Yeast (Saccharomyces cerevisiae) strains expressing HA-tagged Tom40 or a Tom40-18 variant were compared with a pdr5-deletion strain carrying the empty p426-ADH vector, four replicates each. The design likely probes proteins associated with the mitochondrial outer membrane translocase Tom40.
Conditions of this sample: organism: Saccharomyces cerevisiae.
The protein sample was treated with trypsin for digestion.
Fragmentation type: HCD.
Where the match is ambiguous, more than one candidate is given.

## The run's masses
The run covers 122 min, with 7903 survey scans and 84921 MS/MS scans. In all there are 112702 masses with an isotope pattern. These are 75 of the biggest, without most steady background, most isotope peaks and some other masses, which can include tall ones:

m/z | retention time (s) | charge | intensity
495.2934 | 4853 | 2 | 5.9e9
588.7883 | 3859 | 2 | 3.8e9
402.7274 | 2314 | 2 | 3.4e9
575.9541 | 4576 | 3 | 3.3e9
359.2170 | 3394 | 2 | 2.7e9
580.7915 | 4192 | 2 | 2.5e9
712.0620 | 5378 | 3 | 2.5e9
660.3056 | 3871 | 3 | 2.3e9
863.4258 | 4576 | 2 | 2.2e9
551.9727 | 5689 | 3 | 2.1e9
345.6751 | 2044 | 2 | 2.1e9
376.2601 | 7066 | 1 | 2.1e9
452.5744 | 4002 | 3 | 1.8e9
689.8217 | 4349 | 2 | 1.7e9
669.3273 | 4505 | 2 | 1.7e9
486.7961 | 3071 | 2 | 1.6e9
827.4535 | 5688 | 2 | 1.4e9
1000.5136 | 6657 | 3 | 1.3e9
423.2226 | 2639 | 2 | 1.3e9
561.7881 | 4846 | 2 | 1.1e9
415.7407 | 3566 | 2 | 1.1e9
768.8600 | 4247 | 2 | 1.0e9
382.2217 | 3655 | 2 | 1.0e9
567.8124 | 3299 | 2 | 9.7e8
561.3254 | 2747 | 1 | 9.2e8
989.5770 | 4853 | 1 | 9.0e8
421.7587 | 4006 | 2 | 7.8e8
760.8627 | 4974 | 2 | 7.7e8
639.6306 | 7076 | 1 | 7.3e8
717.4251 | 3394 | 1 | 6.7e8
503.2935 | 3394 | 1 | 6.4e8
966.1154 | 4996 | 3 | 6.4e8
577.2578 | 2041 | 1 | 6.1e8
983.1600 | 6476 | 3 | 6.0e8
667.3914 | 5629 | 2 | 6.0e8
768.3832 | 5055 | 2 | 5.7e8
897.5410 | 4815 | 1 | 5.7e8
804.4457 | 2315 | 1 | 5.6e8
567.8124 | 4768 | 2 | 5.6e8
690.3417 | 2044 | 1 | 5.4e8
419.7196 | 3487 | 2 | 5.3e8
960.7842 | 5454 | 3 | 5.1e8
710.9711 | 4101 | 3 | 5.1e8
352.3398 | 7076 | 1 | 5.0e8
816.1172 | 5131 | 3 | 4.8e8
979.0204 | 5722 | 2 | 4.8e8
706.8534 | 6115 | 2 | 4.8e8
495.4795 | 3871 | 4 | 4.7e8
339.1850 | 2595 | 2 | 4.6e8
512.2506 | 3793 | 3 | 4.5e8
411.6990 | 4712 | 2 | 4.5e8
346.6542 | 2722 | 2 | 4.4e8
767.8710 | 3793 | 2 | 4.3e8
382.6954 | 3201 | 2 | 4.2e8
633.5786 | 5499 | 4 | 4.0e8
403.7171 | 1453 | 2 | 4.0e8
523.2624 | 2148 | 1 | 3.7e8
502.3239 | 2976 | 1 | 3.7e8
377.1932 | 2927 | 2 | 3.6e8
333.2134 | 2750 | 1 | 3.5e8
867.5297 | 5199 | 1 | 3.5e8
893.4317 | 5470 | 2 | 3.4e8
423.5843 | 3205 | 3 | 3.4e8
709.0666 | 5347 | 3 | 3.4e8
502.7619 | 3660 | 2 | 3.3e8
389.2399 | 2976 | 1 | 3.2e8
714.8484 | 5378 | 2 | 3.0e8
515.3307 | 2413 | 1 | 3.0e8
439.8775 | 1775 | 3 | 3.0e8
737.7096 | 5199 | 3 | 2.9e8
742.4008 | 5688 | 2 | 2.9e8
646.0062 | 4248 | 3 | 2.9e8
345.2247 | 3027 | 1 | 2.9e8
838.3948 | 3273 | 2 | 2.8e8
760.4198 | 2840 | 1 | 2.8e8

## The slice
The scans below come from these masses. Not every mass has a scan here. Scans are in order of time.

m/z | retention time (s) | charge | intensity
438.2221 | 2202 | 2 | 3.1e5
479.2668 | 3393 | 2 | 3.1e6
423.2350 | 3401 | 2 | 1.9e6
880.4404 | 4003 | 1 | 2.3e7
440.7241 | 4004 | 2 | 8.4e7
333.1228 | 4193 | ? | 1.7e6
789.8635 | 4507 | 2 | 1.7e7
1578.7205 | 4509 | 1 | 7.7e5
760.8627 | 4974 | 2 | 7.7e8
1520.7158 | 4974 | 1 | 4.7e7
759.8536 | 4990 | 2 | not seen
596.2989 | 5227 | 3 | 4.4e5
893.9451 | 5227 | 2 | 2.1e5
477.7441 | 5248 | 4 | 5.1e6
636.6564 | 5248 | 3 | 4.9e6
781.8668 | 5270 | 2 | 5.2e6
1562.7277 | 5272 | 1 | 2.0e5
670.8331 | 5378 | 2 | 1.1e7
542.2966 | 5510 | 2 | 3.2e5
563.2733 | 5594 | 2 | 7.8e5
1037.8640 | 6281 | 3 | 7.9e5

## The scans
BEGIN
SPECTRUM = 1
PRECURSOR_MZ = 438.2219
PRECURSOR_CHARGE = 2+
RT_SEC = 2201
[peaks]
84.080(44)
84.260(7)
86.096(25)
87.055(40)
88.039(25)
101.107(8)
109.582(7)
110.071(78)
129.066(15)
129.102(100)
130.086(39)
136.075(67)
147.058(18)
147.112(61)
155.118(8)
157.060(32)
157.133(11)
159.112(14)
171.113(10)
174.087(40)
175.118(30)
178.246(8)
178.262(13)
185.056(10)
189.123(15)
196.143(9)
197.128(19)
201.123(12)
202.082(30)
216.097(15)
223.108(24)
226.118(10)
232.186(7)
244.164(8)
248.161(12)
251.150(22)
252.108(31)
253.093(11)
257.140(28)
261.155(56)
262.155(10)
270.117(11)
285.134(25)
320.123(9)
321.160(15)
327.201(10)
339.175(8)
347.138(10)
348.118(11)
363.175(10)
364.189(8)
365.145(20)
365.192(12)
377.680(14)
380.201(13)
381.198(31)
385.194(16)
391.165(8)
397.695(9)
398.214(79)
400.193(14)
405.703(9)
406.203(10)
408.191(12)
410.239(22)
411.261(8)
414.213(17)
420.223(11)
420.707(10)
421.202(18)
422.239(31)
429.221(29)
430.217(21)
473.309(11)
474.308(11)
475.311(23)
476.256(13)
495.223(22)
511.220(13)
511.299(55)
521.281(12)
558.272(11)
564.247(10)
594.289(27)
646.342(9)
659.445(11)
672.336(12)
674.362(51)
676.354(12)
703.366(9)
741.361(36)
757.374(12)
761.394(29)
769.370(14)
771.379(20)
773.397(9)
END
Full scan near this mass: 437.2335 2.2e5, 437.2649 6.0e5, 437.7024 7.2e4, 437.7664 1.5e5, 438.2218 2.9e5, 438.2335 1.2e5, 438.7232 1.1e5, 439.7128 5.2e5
Peaks accounted for:
129.102 y1-H2O
398.214 y3
110.071 Imm-H
136.075 Imm-Y
147.112 y1
261.155 y2
511.299 y4
674.362 y5
84.080 Imm-K-NH3
174.087 a2
87.055 a1
130.086 y1-NH3
381.198 y6 2+
202.082 b2
761.394 y6
86.096 Imm-L/I
365.145 b3
414.213 internal-YIH
380.201 y3-H2O
365.192 internal-IHN
348.118 b3-NH3
185.056 b2-NH3
347.138 b3-H2O
364.189 internal-SYI
101.107 Imm-K
Likeliest peptide: NSYIHNK
Match probability: 0.99
Next best: none

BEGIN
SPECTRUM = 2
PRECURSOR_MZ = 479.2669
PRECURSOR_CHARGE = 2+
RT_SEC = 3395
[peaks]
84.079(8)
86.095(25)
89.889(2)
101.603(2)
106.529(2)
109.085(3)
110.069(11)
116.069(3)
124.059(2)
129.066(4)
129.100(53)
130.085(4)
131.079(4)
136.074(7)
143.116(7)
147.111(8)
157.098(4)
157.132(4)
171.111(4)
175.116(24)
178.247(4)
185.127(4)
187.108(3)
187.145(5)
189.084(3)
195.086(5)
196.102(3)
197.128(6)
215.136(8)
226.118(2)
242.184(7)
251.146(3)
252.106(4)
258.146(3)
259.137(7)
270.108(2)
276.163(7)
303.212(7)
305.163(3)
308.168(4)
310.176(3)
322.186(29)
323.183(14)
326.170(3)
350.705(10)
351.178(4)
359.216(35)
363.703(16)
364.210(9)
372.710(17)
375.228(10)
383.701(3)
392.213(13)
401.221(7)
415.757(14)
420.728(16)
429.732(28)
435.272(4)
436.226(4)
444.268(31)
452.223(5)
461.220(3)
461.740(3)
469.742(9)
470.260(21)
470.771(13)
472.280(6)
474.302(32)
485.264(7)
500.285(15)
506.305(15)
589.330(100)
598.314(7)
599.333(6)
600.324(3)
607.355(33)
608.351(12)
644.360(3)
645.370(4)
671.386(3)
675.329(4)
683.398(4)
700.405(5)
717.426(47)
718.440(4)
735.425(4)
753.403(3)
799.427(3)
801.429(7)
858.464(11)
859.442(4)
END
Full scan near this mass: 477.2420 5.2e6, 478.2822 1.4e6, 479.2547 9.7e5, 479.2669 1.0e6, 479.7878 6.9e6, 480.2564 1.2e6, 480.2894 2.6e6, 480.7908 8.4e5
Peaks accounted for:
129.100 a2
607.355 y5
322.186 y2
429.732 y8 2+
86.095 Imm-L/I
175.116 y1
470.260 precursor-H2O 2+
372.710 y6 2+
363.703 y6-H2O 2+
420.728 y8-H2O 2+
506.305 y4
323.183 a4
392.213 b8 2+
858.464 y8
110.069 Imm-H
401.221 y7 2+
801.429 y7
452.223 b5
351.178 b4
157.098 b2
435.272 y3
305.163 y2-NH3
Likeliest peptide: VGGHTAIFR
Match probability: 0.99
Next best: none

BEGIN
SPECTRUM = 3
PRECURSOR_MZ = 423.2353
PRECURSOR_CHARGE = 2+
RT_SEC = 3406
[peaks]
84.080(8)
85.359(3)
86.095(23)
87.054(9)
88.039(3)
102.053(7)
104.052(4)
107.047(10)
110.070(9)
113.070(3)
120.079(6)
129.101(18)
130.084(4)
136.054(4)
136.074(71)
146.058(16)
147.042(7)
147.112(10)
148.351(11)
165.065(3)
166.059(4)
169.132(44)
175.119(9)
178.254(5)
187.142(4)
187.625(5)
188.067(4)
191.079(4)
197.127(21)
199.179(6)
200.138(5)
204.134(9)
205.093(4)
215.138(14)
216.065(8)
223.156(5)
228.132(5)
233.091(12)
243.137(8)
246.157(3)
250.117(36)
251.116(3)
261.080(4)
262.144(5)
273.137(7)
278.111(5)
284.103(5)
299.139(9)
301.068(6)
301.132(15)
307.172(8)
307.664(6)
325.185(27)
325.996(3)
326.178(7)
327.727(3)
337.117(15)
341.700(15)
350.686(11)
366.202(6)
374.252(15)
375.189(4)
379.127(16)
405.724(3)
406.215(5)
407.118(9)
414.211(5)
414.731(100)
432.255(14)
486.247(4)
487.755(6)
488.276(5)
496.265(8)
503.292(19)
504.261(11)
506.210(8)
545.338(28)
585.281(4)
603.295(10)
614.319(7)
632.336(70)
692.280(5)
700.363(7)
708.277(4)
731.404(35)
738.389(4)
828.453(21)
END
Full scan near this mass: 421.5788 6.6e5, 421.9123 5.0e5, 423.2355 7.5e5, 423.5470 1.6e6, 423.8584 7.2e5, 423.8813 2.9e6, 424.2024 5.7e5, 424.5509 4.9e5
Peaks accounted for: none
Likeliest peptide: no peptide assigned

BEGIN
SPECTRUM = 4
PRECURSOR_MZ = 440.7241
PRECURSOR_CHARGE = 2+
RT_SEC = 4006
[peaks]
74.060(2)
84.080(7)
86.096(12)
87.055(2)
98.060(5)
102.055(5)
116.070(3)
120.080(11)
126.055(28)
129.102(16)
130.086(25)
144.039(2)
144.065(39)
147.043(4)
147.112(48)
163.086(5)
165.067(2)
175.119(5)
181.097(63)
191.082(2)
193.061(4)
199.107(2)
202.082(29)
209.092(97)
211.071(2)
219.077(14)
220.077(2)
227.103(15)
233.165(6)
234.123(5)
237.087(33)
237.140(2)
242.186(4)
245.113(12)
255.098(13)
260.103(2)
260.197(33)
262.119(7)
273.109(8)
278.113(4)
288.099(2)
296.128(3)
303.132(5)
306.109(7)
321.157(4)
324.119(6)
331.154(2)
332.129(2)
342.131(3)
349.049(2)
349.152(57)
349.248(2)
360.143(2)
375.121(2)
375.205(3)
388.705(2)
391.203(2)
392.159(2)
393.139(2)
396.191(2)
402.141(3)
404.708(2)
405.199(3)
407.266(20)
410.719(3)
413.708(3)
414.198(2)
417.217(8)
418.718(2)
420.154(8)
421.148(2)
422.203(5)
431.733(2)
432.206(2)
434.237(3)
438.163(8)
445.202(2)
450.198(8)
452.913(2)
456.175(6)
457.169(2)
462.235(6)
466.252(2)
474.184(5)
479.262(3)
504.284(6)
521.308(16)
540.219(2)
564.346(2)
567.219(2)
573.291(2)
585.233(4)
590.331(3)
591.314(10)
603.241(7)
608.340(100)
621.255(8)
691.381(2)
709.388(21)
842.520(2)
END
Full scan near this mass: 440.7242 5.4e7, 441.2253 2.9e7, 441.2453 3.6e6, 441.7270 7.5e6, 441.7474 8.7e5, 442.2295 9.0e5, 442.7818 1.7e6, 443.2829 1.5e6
Peaks accounted for:
608.340 y5
349.152 internal-SNF
147.112 y1
144.065 a1
260.197 y2
202.082 internal-SN
130.086 y1-NH3
709.388 y6
407.266 y3
129.102 y1-H2O
521.308 y4
255.098 b2-H2O
245.113 a2
86.096 Imm-L/I
120.080 Imm-F
591.314 y5-NH3
273.109 b2
621.255 b5
450.198 internal-TSNF
603.241 b5-H2O
84.080 Imm-K-NH3
262.119 internal-NF
456.175 b4-H2O
462.235 internal-SNFI
504.284 y4-NH3
474.184 b4
234.123 internal-NF-CO
303.132 internal-TSN
102.055 Imm-E
242.186 y2-H2O
342.131 b3-H2O
375.205 internal-NFI
590.331 y5-H2O
360.143 b3
87.055 Imm-N
691.381 y6-H2O
432.206 precursor-NH3 2+
74.060 Imm-T
Likeliest peptide: [Acetyl]-ETSNFIK
Match probability: 0.90
Next best: none

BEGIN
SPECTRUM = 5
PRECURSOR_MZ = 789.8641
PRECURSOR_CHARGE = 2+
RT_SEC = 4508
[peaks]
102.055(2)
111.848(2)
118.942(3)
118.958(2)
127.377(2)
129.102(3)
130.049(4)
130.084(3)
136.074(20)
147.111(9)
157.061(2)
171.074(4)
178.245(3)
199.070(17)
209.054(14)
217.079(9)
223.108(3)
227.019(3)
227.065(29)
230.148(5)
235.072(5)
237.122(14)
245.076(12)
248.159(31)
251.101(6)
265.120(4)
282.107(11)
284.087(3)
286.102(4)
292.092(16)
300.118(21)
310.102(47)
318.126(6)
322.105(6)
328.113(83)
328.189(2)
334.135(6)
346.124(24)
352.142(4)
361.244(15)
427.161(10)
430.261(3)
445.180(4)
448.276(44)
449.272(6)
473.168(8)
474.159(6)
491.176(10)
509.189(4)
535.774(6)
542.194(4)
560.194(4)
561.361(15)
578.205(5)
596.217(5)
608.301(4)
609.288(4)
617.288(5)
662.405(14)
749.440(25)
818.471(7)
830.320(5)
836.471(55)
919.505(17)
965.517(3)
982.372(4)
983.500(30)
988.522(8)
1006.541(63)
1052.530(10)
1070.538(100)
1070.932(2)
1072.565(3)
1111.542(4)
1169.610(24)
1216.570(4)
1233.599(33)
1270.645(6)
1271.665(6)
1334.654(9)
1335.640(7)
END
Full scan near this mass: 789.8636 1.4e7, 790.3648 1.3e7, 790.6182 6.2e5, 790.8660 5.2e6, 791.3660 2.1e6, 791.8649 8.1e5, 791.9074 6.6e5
Peaks accounted for:
1070.538 y10
328.113 b3-H2O
1006.541 y10-CH4SO
836.471 y8
448.276 y4
1233.599 y11
248.159 y2
983.500 y9
227.065 b2-H2O
749.440 y7
346.124 b3
1169.610 y11-CH4SO
136.074 Imm-Y
919.505 y9-CH4SO
561.361 y5
361.244 y3
237.122 internal-TY-CO
662.405 y6
245.076 b2
491.176 b4-H2O
1052.530 y10-H2O
1334.654 y12
217.079 a2
147.111 y1
818.471 y8-H2O
318.126 a3
1270.645 y12-CH4SO
535.774 y10 2+
251.101 internal-YS
322.105 internal-SM[Oxidation]S
235.072 internal-SM[Oxidation]
578.205 b5-H2O
596.217 b5
230.148 y2-H2O
608.301 y11-H2O 2+
1216.570 y11-NH3
509.189 b4
265.120 internal-TY
130.049 a1
129.102 y1-H2O
223.108 internal-YS-CO
430.261 y4-H2O
130.084 y1-NH3
Likeliest peptide: [Acetyl]-DSTYSM[Oxidation]SSTLSLTK
Match probability: 0.85
Next best: something unlisted (prob. 0.15)

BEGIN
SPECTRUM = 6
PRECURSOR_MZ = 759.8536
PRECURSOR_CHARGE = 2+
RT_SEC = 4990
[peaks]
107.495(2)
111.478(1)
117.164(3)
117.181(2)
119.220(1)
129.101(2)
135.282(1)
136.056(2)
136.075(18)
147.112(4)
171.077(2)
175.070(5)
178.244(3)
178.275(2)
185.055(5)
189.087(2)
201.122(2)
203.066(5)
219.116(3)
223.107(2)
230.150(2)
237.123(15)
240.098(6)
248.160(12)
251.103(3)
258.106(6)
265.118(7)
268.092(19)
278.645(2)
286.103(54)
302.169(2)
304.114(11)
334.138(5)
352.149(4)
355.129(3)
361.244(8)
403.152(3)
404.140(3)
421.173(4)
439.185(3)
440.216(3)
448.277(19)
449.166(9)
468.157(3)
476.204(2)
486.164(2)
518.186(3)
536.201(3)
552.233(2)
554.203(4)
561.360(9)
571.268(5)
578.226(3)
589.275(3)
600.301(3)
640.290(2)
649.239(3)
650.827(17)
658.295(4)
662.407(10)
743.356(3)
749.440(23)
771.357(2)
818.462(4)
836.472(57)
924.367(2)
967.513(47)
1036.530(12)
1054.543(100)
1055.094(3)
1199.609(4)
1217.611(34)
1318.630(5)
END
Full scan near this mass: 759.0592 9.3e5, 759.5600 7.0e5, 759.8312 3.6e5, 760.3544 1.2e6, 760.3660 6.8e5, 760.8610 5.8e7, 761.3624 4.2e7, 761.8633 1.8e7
Peaks accounted for: none
Likeliest peptide: unknown

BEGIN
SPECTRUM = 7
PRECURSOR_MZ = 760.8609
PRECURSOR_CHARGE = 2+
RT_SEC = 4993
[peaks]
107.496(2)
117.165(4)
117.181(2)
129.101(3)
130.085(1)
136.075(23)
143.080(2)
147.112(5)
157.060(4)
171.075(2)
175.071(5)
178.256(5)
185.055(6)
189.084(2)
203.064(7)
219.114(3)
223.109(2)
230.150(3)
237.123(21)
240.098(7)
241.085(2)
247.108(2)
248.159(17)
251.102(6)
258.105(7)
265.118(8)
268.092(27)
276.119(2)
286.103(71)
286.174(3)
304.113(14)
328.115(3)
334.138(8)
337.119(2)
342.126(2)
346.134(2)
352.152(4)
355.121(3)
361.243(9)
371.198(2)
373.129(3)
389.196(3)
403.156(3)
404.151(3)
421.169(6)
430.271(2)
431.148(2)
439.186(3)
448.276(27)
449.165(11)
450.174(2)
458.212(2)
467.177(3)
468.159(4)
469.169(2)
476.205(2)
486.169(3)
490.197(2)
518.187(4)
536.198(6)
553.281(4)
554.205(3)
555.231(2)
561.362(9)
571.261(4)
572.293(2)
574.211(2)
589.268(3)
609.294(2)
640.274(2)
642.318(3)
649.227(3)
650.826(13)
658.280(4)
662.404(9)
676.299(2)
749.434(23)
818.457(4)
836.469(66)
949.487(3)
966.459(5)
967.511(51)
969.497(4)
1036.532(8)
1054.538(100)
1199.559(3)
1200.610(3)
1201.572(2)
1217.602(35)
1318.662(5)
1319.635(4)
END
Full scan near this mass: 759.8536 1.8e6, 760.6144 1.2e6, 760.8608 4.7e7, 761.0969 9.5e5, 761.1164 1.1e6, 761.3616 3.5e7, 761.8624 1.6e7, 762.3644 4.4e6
Compared with scan 5, this peptide measures about 58.01 Da lighter. Recurring here: that scan's y1, y2, y3, y4, y5, y6, y7 and y8.
Peaks accounted for:
1054.538 y10
286.103 b3-H2O
836.469 y8
967.511 y9
1217.602 y11
448.276 y4
749.434 y7
136.075 Imm-Y
237.123 internal-TY-CO
248.159 y2
304.113 b3
650.826 y12-H2O 2+
449.165 b4-H2O
662.404 y6
561.362 y5
361.243 y3
1036.532 y10-H2O
334.138 internal-STY-H2O
265.118 internal-TY
203.064 b2
251.102 internal-YS
185.055 b2-H2O
536.198 b5-H2O
147.112 y1
175.071 a2
1318.662 y12
818.457 y8-H2O
352.152 internal-STY
467.177 b4
554.205 b5
129.101 y1-H2O
230.150 y2-H2O
949.487 y9-H2O
223.109 internal-YS-CO
189.084 internal-ST
247.108 internal-TY-H2O
171.075 internal-ST-H2O
430.271 y4-H2O
276.119 a3
469.169 internal-YSMS
130.085 y1-NH3
Likeliest peptide: DSTYSMSSTLSLTK
Match probability: 0.99
Next best: none

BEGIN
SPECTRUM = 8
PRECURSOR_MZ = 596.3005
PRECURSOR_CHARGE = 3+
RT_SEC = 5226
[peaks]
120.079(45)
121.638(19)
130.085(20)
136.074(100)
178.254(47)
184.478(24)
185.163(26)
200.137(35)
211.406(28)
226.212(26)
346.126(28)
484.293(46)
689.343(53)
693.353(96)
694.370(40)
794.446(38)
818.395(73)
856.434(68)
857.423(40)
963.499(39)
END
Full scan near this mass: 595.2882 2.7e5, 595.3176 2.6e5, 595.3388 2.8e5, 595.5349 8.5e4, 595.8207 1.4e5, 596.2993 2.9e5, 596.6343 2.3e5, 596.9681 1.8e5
Peaks accounted for:
136.074 Imm-Y
693.353 b6
818.395 y7
856.434 b7
689.343 y6
130.085 y1-NH3
Likeliest peptide: HLIAEEYLEAENLDK
Match probability: 0.90
Next best: none

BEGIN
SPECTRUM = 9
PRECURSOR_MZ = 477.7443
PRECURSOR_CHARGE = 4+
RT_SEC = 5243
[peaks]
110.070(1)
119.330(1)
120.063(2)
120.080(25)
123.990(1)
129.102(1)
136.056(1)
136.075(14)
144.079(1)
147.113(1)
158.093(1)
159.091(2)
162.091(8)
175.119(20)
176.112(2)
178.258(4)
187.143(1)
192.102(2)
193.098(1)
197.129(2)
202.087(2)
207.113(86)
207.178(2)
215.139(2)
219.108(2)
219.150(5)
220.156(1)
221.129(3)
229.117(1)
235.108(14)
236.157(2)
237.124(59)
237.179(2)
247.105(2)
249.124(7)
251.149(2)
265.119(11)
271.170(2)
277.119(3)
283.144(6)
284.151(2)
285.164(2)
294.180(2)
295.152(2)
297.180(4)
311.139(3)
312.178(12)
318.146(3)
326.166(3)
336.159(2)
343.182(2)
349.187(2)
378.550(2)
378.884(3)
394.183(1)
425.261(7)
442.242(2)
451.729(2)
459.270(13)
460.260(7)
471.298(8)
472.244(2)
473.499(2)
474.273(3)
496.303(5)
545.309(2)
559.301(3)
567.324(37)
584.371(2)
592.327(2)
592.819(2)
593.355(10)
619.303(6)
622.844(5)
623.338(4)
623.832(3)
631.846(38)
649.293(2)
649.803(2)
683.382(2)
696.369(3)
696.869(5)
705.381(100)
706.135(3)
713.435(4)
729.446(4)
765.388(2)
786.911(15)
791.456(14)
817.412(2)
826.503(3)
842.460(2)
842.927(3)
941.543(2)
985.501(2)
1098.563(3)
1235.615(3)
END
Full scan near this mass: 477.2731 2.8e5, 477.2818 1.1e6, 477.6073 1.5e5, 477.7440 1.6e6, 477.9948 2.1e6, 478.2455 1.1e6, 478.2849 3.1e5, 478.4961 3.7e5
Peaks accounted for:
705.381 y11 2+
207.113 a2
237.124 internal-TY-CO
631.846 y10 2+
567.324 y9 2+
120.080 Imm-F
175.119 y1
786.911 y12 2+
791.456 y7
235.108 b2
136.075 Imm-Y
312.178 y2
265.119 internal-TY
593.355 y5
425.261 y3
249.124 internal-FT
283.144 internal-YF-CO
619.303 internal-FEWR
696.869 y11-NH3 2+
622.844 y10-H2O 2+
496.303 y4
623.338 y10-NH3 2+
297.180 y5 2+
277.119 internal-FE
318.146 b3-H2O
378.884 y9 3+ 13C
696.369 y11-H2O 2+
221.129 internal-FT-CO
311.139 internal-YF
474.273 y8 2+
159.091 Imm-W
378.550 y9 3+
649.803 b10-NH3 2+
295.152 y2-NH3
336.159 b3
110.070 Imm-H
158.093 y1-NH3
Likeliest peptide: SFTYFEWRPTPAIHR
Match probability: 0.99
Next best: none

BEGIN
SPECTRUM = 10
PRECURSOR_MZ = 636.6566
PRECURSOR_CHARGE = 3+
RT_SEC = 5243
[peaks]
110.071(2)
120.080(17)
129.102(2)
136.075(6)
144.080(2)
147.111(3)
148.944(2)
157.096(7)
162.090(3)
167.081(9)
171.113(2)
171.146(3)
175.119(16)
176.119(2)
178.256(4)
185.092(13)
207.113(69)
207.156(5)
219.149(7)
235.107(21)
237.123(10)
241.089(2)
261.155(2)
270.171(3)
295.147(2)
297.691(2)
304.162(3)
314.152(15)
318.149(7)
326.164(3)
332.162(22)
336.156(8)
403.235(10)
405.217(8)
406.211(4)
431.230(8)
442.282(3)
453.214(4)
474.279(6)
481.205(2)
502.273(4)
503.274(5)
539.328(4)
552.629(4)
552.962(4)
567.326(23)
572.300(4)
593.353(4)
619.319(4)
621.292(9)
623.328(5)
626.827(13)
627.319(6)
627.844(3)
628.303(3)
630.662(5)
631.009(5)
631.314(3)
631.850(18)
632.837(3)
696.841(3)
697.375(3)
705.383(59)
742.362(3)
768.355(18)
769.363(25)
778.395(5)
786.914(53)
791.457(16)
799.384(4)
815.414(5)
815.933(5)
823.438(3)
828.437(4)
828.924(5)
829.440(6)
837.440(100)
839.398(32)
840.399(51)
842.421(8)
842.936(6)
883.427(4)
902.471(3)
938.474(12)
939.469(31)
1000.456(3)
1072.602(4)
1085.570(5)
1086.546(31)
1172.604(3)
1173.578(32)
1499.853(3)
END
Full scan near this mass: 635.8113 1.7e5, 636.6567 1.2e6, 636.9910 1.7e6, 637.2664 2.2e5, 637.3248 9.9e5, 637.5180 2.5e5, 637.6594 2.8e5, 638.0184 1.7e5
Same neutral mass as scan 9, at another charge and at about the same time. Shared peaks include scan 9's y1, y5, y7, y8 2+, y9 2+, y10 2+, y11 2+ and y12 2+.
Peaks accounted for:
837.440 y13 2+
207.113 a2
705.383 y11 2+
786.914 y12 2+
567.326 y9 2+
235.107 b2
631.850 y10 2+
120.080 Imm-F
175.119 y1
791.457 y7
336.156 b3
318.149 b3-H2O
474.279 y8 2+
136.075 Imm-Y
623.328 y10-NH3 2+
778.395 y12-NH3 2+
630.662 precursor-H2O 3+
828.924 y13-NH3 2+
593.353 y5
828.437 y13-H2O 2+
742.362 b12 2+
902.471 y14-NH3 2+
481.205 b4-H2O
295.147 y2-NH3
110.071 Imm-H
Likeliest peptide: SFTYFEWRPTPAIHR
Match probability: 0.99
Next best: none

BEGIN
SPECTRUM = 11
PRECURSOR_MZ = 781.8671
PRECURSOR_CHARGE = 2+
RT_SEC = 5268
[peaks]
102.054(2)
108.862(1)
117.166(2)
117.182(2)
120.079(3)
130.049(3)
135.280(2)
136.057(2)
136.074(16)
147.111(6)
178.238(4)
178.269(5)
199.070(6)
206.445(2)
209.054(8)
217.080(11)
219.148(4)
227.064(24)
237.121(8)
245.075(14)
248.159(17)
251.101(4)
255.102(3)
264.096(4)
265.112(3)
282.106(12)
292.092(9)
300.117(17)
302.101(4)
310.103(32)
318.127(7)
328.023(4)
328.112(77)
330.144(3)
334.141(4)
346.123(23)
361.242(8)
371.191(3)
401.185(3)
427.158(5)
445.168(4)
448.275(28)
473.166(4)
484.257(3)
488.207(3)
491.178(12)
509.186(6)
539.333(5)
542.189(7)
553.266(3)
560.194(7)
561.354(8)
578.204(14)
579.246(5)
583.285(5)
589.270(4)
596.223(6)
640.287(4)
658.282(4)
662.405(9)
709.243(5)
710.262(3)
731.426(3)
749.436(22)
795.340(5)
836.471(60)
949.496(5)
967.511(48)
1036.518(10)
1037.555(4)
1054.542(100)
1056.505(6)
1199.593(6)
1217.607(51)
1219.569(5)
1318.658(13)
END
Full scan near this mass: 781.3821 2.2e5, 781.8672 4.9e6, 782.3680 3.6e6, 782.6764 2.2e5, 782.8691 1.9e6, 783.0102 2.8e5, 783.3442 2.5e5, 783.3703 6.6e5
Relative to scan 5, the neutral mass is about 15.99 Da lighter. Recurring here: that scan's y1, y2, y3, y4, y5, y6, y7 and y8. Shifted by that mass: scan 5's y9 to 967.511, y10 to 1054.542, y11 to 1217.607, y12 to 1318.658.
Peaks accounted for:
1054.542 y10
328.112 b3-H2O
836.471 y8
1217.607 y11
967.511 y9
448.275 y4
227.064 b2-H2O
346.123 b3
749.436 y7
248.159 y2
136.074 Imm-Y
245.075 b2
578.204 b5-H2O
1318.658 y12
491.178 b4-H2O
217.080 a2
1036.518 y10-H2O
662.405 y6
561.354 y5
361.242 y3
318.127 a3
596.223 b5
1199.593 y11-H2O
509.186 b4
147.111 y1
709.243 b6-H2O
949.496 y9-H2O
251.101 internal-YS
731.426 y7-H2O
130.049 a1
484.257 y9 2+
Likeliest peptide: [Acetyl]-DSTYSMSSTLSLTK
Match probability: 0.85
Next best: something unlisted (prob. 0.15)

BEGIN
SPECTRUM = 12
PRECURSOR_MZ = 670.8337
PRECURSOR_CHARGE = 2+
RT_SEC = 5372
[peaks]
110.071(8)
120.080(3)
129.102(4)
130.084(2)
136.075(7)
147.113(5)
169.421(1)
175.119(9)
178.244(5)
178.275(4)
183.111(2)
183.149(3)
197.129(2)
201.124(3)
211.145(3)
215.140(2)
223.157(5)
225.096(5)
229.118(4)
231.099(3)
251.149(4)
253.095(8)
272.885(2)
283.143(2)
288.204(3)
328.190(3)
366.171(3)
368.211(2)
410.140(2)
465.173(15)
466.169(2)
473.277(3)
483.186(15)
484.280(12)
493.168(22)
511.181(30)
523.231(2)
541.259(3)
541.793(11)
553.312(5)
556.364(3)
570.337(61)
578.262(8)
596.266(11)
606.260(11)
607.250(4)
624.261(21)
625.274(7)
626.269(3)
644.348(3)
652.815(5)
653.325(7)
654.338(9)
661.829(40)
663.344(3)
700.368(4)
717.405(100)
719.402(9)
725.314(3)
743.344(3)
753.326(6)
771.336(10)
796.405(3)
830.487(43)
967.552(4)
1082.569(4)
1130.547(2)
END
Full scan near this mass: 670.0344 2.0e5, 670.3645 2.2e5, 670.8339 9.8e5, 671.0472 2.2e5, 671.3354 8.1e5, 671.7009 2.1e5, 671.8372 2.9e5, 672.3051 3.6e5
Peaks accounted for:
717.405 y6
570.337 y5
830.487 y7
661.829 precursor-H2O 2+
511.181 b4
493.168 b4-H2O
624.261 b5
483.186 a4
484.280 y8 2+
606.260 b5-H2O
596.266 a5
541.793 y9 2+
771.336 b6
175.119 y1
253.095 internal-DH
110.071 Imm-H
753.326 b6-H2O
553.312 y5-NH3
223.157 internal-HI-CO
700.368 y6-NH3
967.552 y8
1082.569 y9
251.149 internal-HI
473.277 y4
288.204 y2
231.099 a2
120.080 Imm-F
283.143 internal-PAN
Likeliest peptide: EEDHIFPANLR
Match probability: 0.99
Next best: none

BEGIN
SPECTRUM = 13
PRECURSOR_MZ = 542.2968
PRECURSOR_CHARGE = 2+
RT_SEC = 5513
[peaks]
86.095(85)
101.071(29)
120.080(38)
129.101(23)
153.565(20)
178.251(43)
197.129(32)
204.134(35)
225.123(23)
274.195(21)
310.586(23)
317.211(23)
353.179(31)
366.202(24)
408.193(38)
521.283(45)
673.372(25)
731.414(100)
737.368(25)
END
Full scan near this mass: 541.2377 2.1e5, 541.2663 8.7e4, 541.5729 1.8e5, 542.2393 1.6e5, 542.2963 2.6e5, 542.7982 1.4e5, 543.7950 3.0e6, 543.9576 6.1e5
Peaks accounted for:
731.414 y6
86.095 Imm-L/I
521.283 y4
408.193 y3
197.129 a2
353.179 b3
101.071 Imm-Q
129.101 y1-H2O
225.123 b2
Likeliest peptide: [-17.0265]-QLQPILC[+71.0371]SK
Match probability: 0.90
Next best: none

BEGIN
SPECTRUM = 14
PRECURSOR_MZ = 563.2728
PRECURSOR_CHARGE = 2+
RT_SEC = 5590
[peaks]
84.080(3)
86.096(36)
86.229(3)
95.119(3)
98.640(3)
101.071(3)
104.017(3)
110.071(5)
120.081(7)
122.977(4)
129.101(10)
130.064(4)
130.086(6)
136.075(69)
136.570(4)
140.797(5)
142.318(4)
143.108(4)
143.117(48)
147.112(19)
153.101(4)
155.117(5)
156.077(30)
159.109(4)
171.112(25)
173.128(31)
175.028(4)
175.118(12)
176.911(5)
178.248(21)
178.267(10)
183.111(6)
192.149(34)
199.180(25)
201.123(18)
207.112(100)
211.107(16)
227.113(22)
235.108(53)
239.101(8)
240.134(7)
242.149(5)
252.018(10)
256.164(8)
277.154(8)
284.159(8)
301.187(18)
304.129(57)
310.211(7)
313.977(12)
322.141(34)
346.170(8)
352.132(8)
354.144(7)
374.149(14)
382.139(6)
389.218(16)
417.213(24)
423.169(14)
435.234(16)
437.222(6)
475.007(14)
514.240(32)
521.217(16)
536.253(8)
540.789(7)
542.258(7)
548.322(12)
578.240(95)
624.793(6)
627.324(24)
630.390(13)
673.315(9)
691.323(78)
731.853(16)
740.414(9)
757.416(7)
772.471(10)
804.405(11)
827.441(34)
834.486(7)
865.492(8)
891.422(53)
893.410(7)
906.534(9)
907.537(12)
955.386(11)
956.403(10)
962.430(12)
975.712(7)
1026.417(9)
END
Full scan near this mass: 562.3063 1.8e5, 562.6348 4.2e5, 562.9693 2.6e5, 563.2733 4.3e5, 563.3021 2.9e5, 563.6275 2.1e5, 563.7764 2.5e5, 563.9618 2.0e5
Peaks accounted for:
207.112 a2
578.240 y5
691.323 y6
136.075 Imm-Y
304.129 b3-H2O
235.108 b2
143.117 internal-LG-CO
86.096 Imm-L/I
322.141 b3
827.441 y8-CH4SO
514.240 y5-CH4SO
173.128 internal-SI-CO
156.077 y1
171.112 internal-LG
627.324 y6-CH4SO
417.213 b4-H2O
227.113 y2
201.123 internal-SI
521.217 y4
374.149 y3
423.169 internal-GFM[Oxidation]A
804.405 y7
352.132 internal-GFM[Oxidation]
120.081 Imm-F
437.222 y8-H2O 2+
183.111 internal-SI-H2O
110.071 Imm-H
Likeliest peptide: AYSILGFM[Oxidation]AH
Match probability: 0.99
Next best: none

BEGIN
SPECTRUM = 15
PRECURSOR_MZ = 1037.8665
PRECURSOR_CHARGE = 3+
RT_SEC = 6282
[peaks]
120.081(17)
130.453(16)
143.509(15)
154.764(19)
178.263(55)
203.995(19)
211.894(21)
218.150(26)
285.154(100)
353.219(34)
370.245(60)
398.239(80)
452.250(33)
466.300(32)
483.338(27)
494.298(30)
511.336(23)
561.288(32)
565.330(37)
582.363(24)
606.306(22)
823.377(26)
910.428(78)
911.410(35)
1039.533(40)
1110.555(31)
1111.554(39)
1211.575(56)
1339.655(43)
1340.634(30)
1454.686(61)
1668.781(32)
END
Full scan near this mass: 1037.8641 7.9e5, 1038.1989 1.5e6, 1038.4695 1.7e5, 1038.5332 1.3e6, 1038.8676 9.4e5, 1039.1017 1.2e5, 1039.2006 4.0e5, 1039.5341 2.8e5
Peaks accounted for:
285.154 b3
398.239 b4
910.428 y8
1454.686 y14
370.245 a4
1211.575 y11
1339.655 y13
565.330 b6-NH3
1668.781 y16
561.288 y5
494.298 b5-NH3
218.150 y2
823.377 y7
582.363 b6
120.081 Imm-F
Likeliest peptide: LGNLIAIYDDNKITIDGATSISFDEDVAK
Match probability: 0.90
Next best: none

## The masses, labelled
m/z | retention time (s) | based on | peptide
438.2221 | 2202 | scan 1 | NSYIHNK
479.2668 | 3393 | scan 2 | VGGHTAIFR
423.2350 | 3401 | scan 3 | unknown
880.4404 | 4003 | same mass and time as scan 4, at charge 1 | [Acetyl]-ETSNFIK
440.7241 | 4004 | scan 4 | [Acetyl]-ETSNFIK
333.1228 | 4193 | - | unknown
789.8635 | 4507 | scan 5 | [Acetyl]-DSTYSM[Oxidation]SSTLSLTK
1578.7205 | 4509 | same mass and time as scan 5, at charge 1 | [Acetyl]-DSTYSM[Oxidation]SSTLSLTK
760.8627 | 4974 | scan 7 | DSTYSMSSTLSLTK
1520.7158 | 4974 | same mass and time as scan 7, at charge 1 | DSTYSMSSTLSLTK
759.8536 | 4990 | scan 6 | unknown
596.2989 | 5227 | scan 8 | HLIAEEYLEAENLDK
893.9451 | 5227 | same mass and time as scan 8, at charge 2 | HLIAEEYLEAENLDK
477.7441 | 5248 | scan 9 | SFTYFEWRPTPAIHR
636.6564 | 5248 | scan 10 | SFTYFEWRPTPAIHR
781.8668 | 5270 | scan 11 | [Acetyl]-DSTYSMSSTLSLTK
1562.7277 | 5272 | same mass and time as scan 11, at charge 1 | [Acetyl]-DSTYSMSSTLSLTK
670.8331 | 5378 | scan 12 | EEDHIFPANLR
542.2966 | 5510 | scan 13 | [-17.0265]-QLQPILC[+71.0371]SK
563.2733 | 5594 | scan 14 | AYSILGFM[Oxidation]AH
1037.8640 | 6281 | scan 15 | LGNLIAIYDDNKITIDGATSISFDEDVAK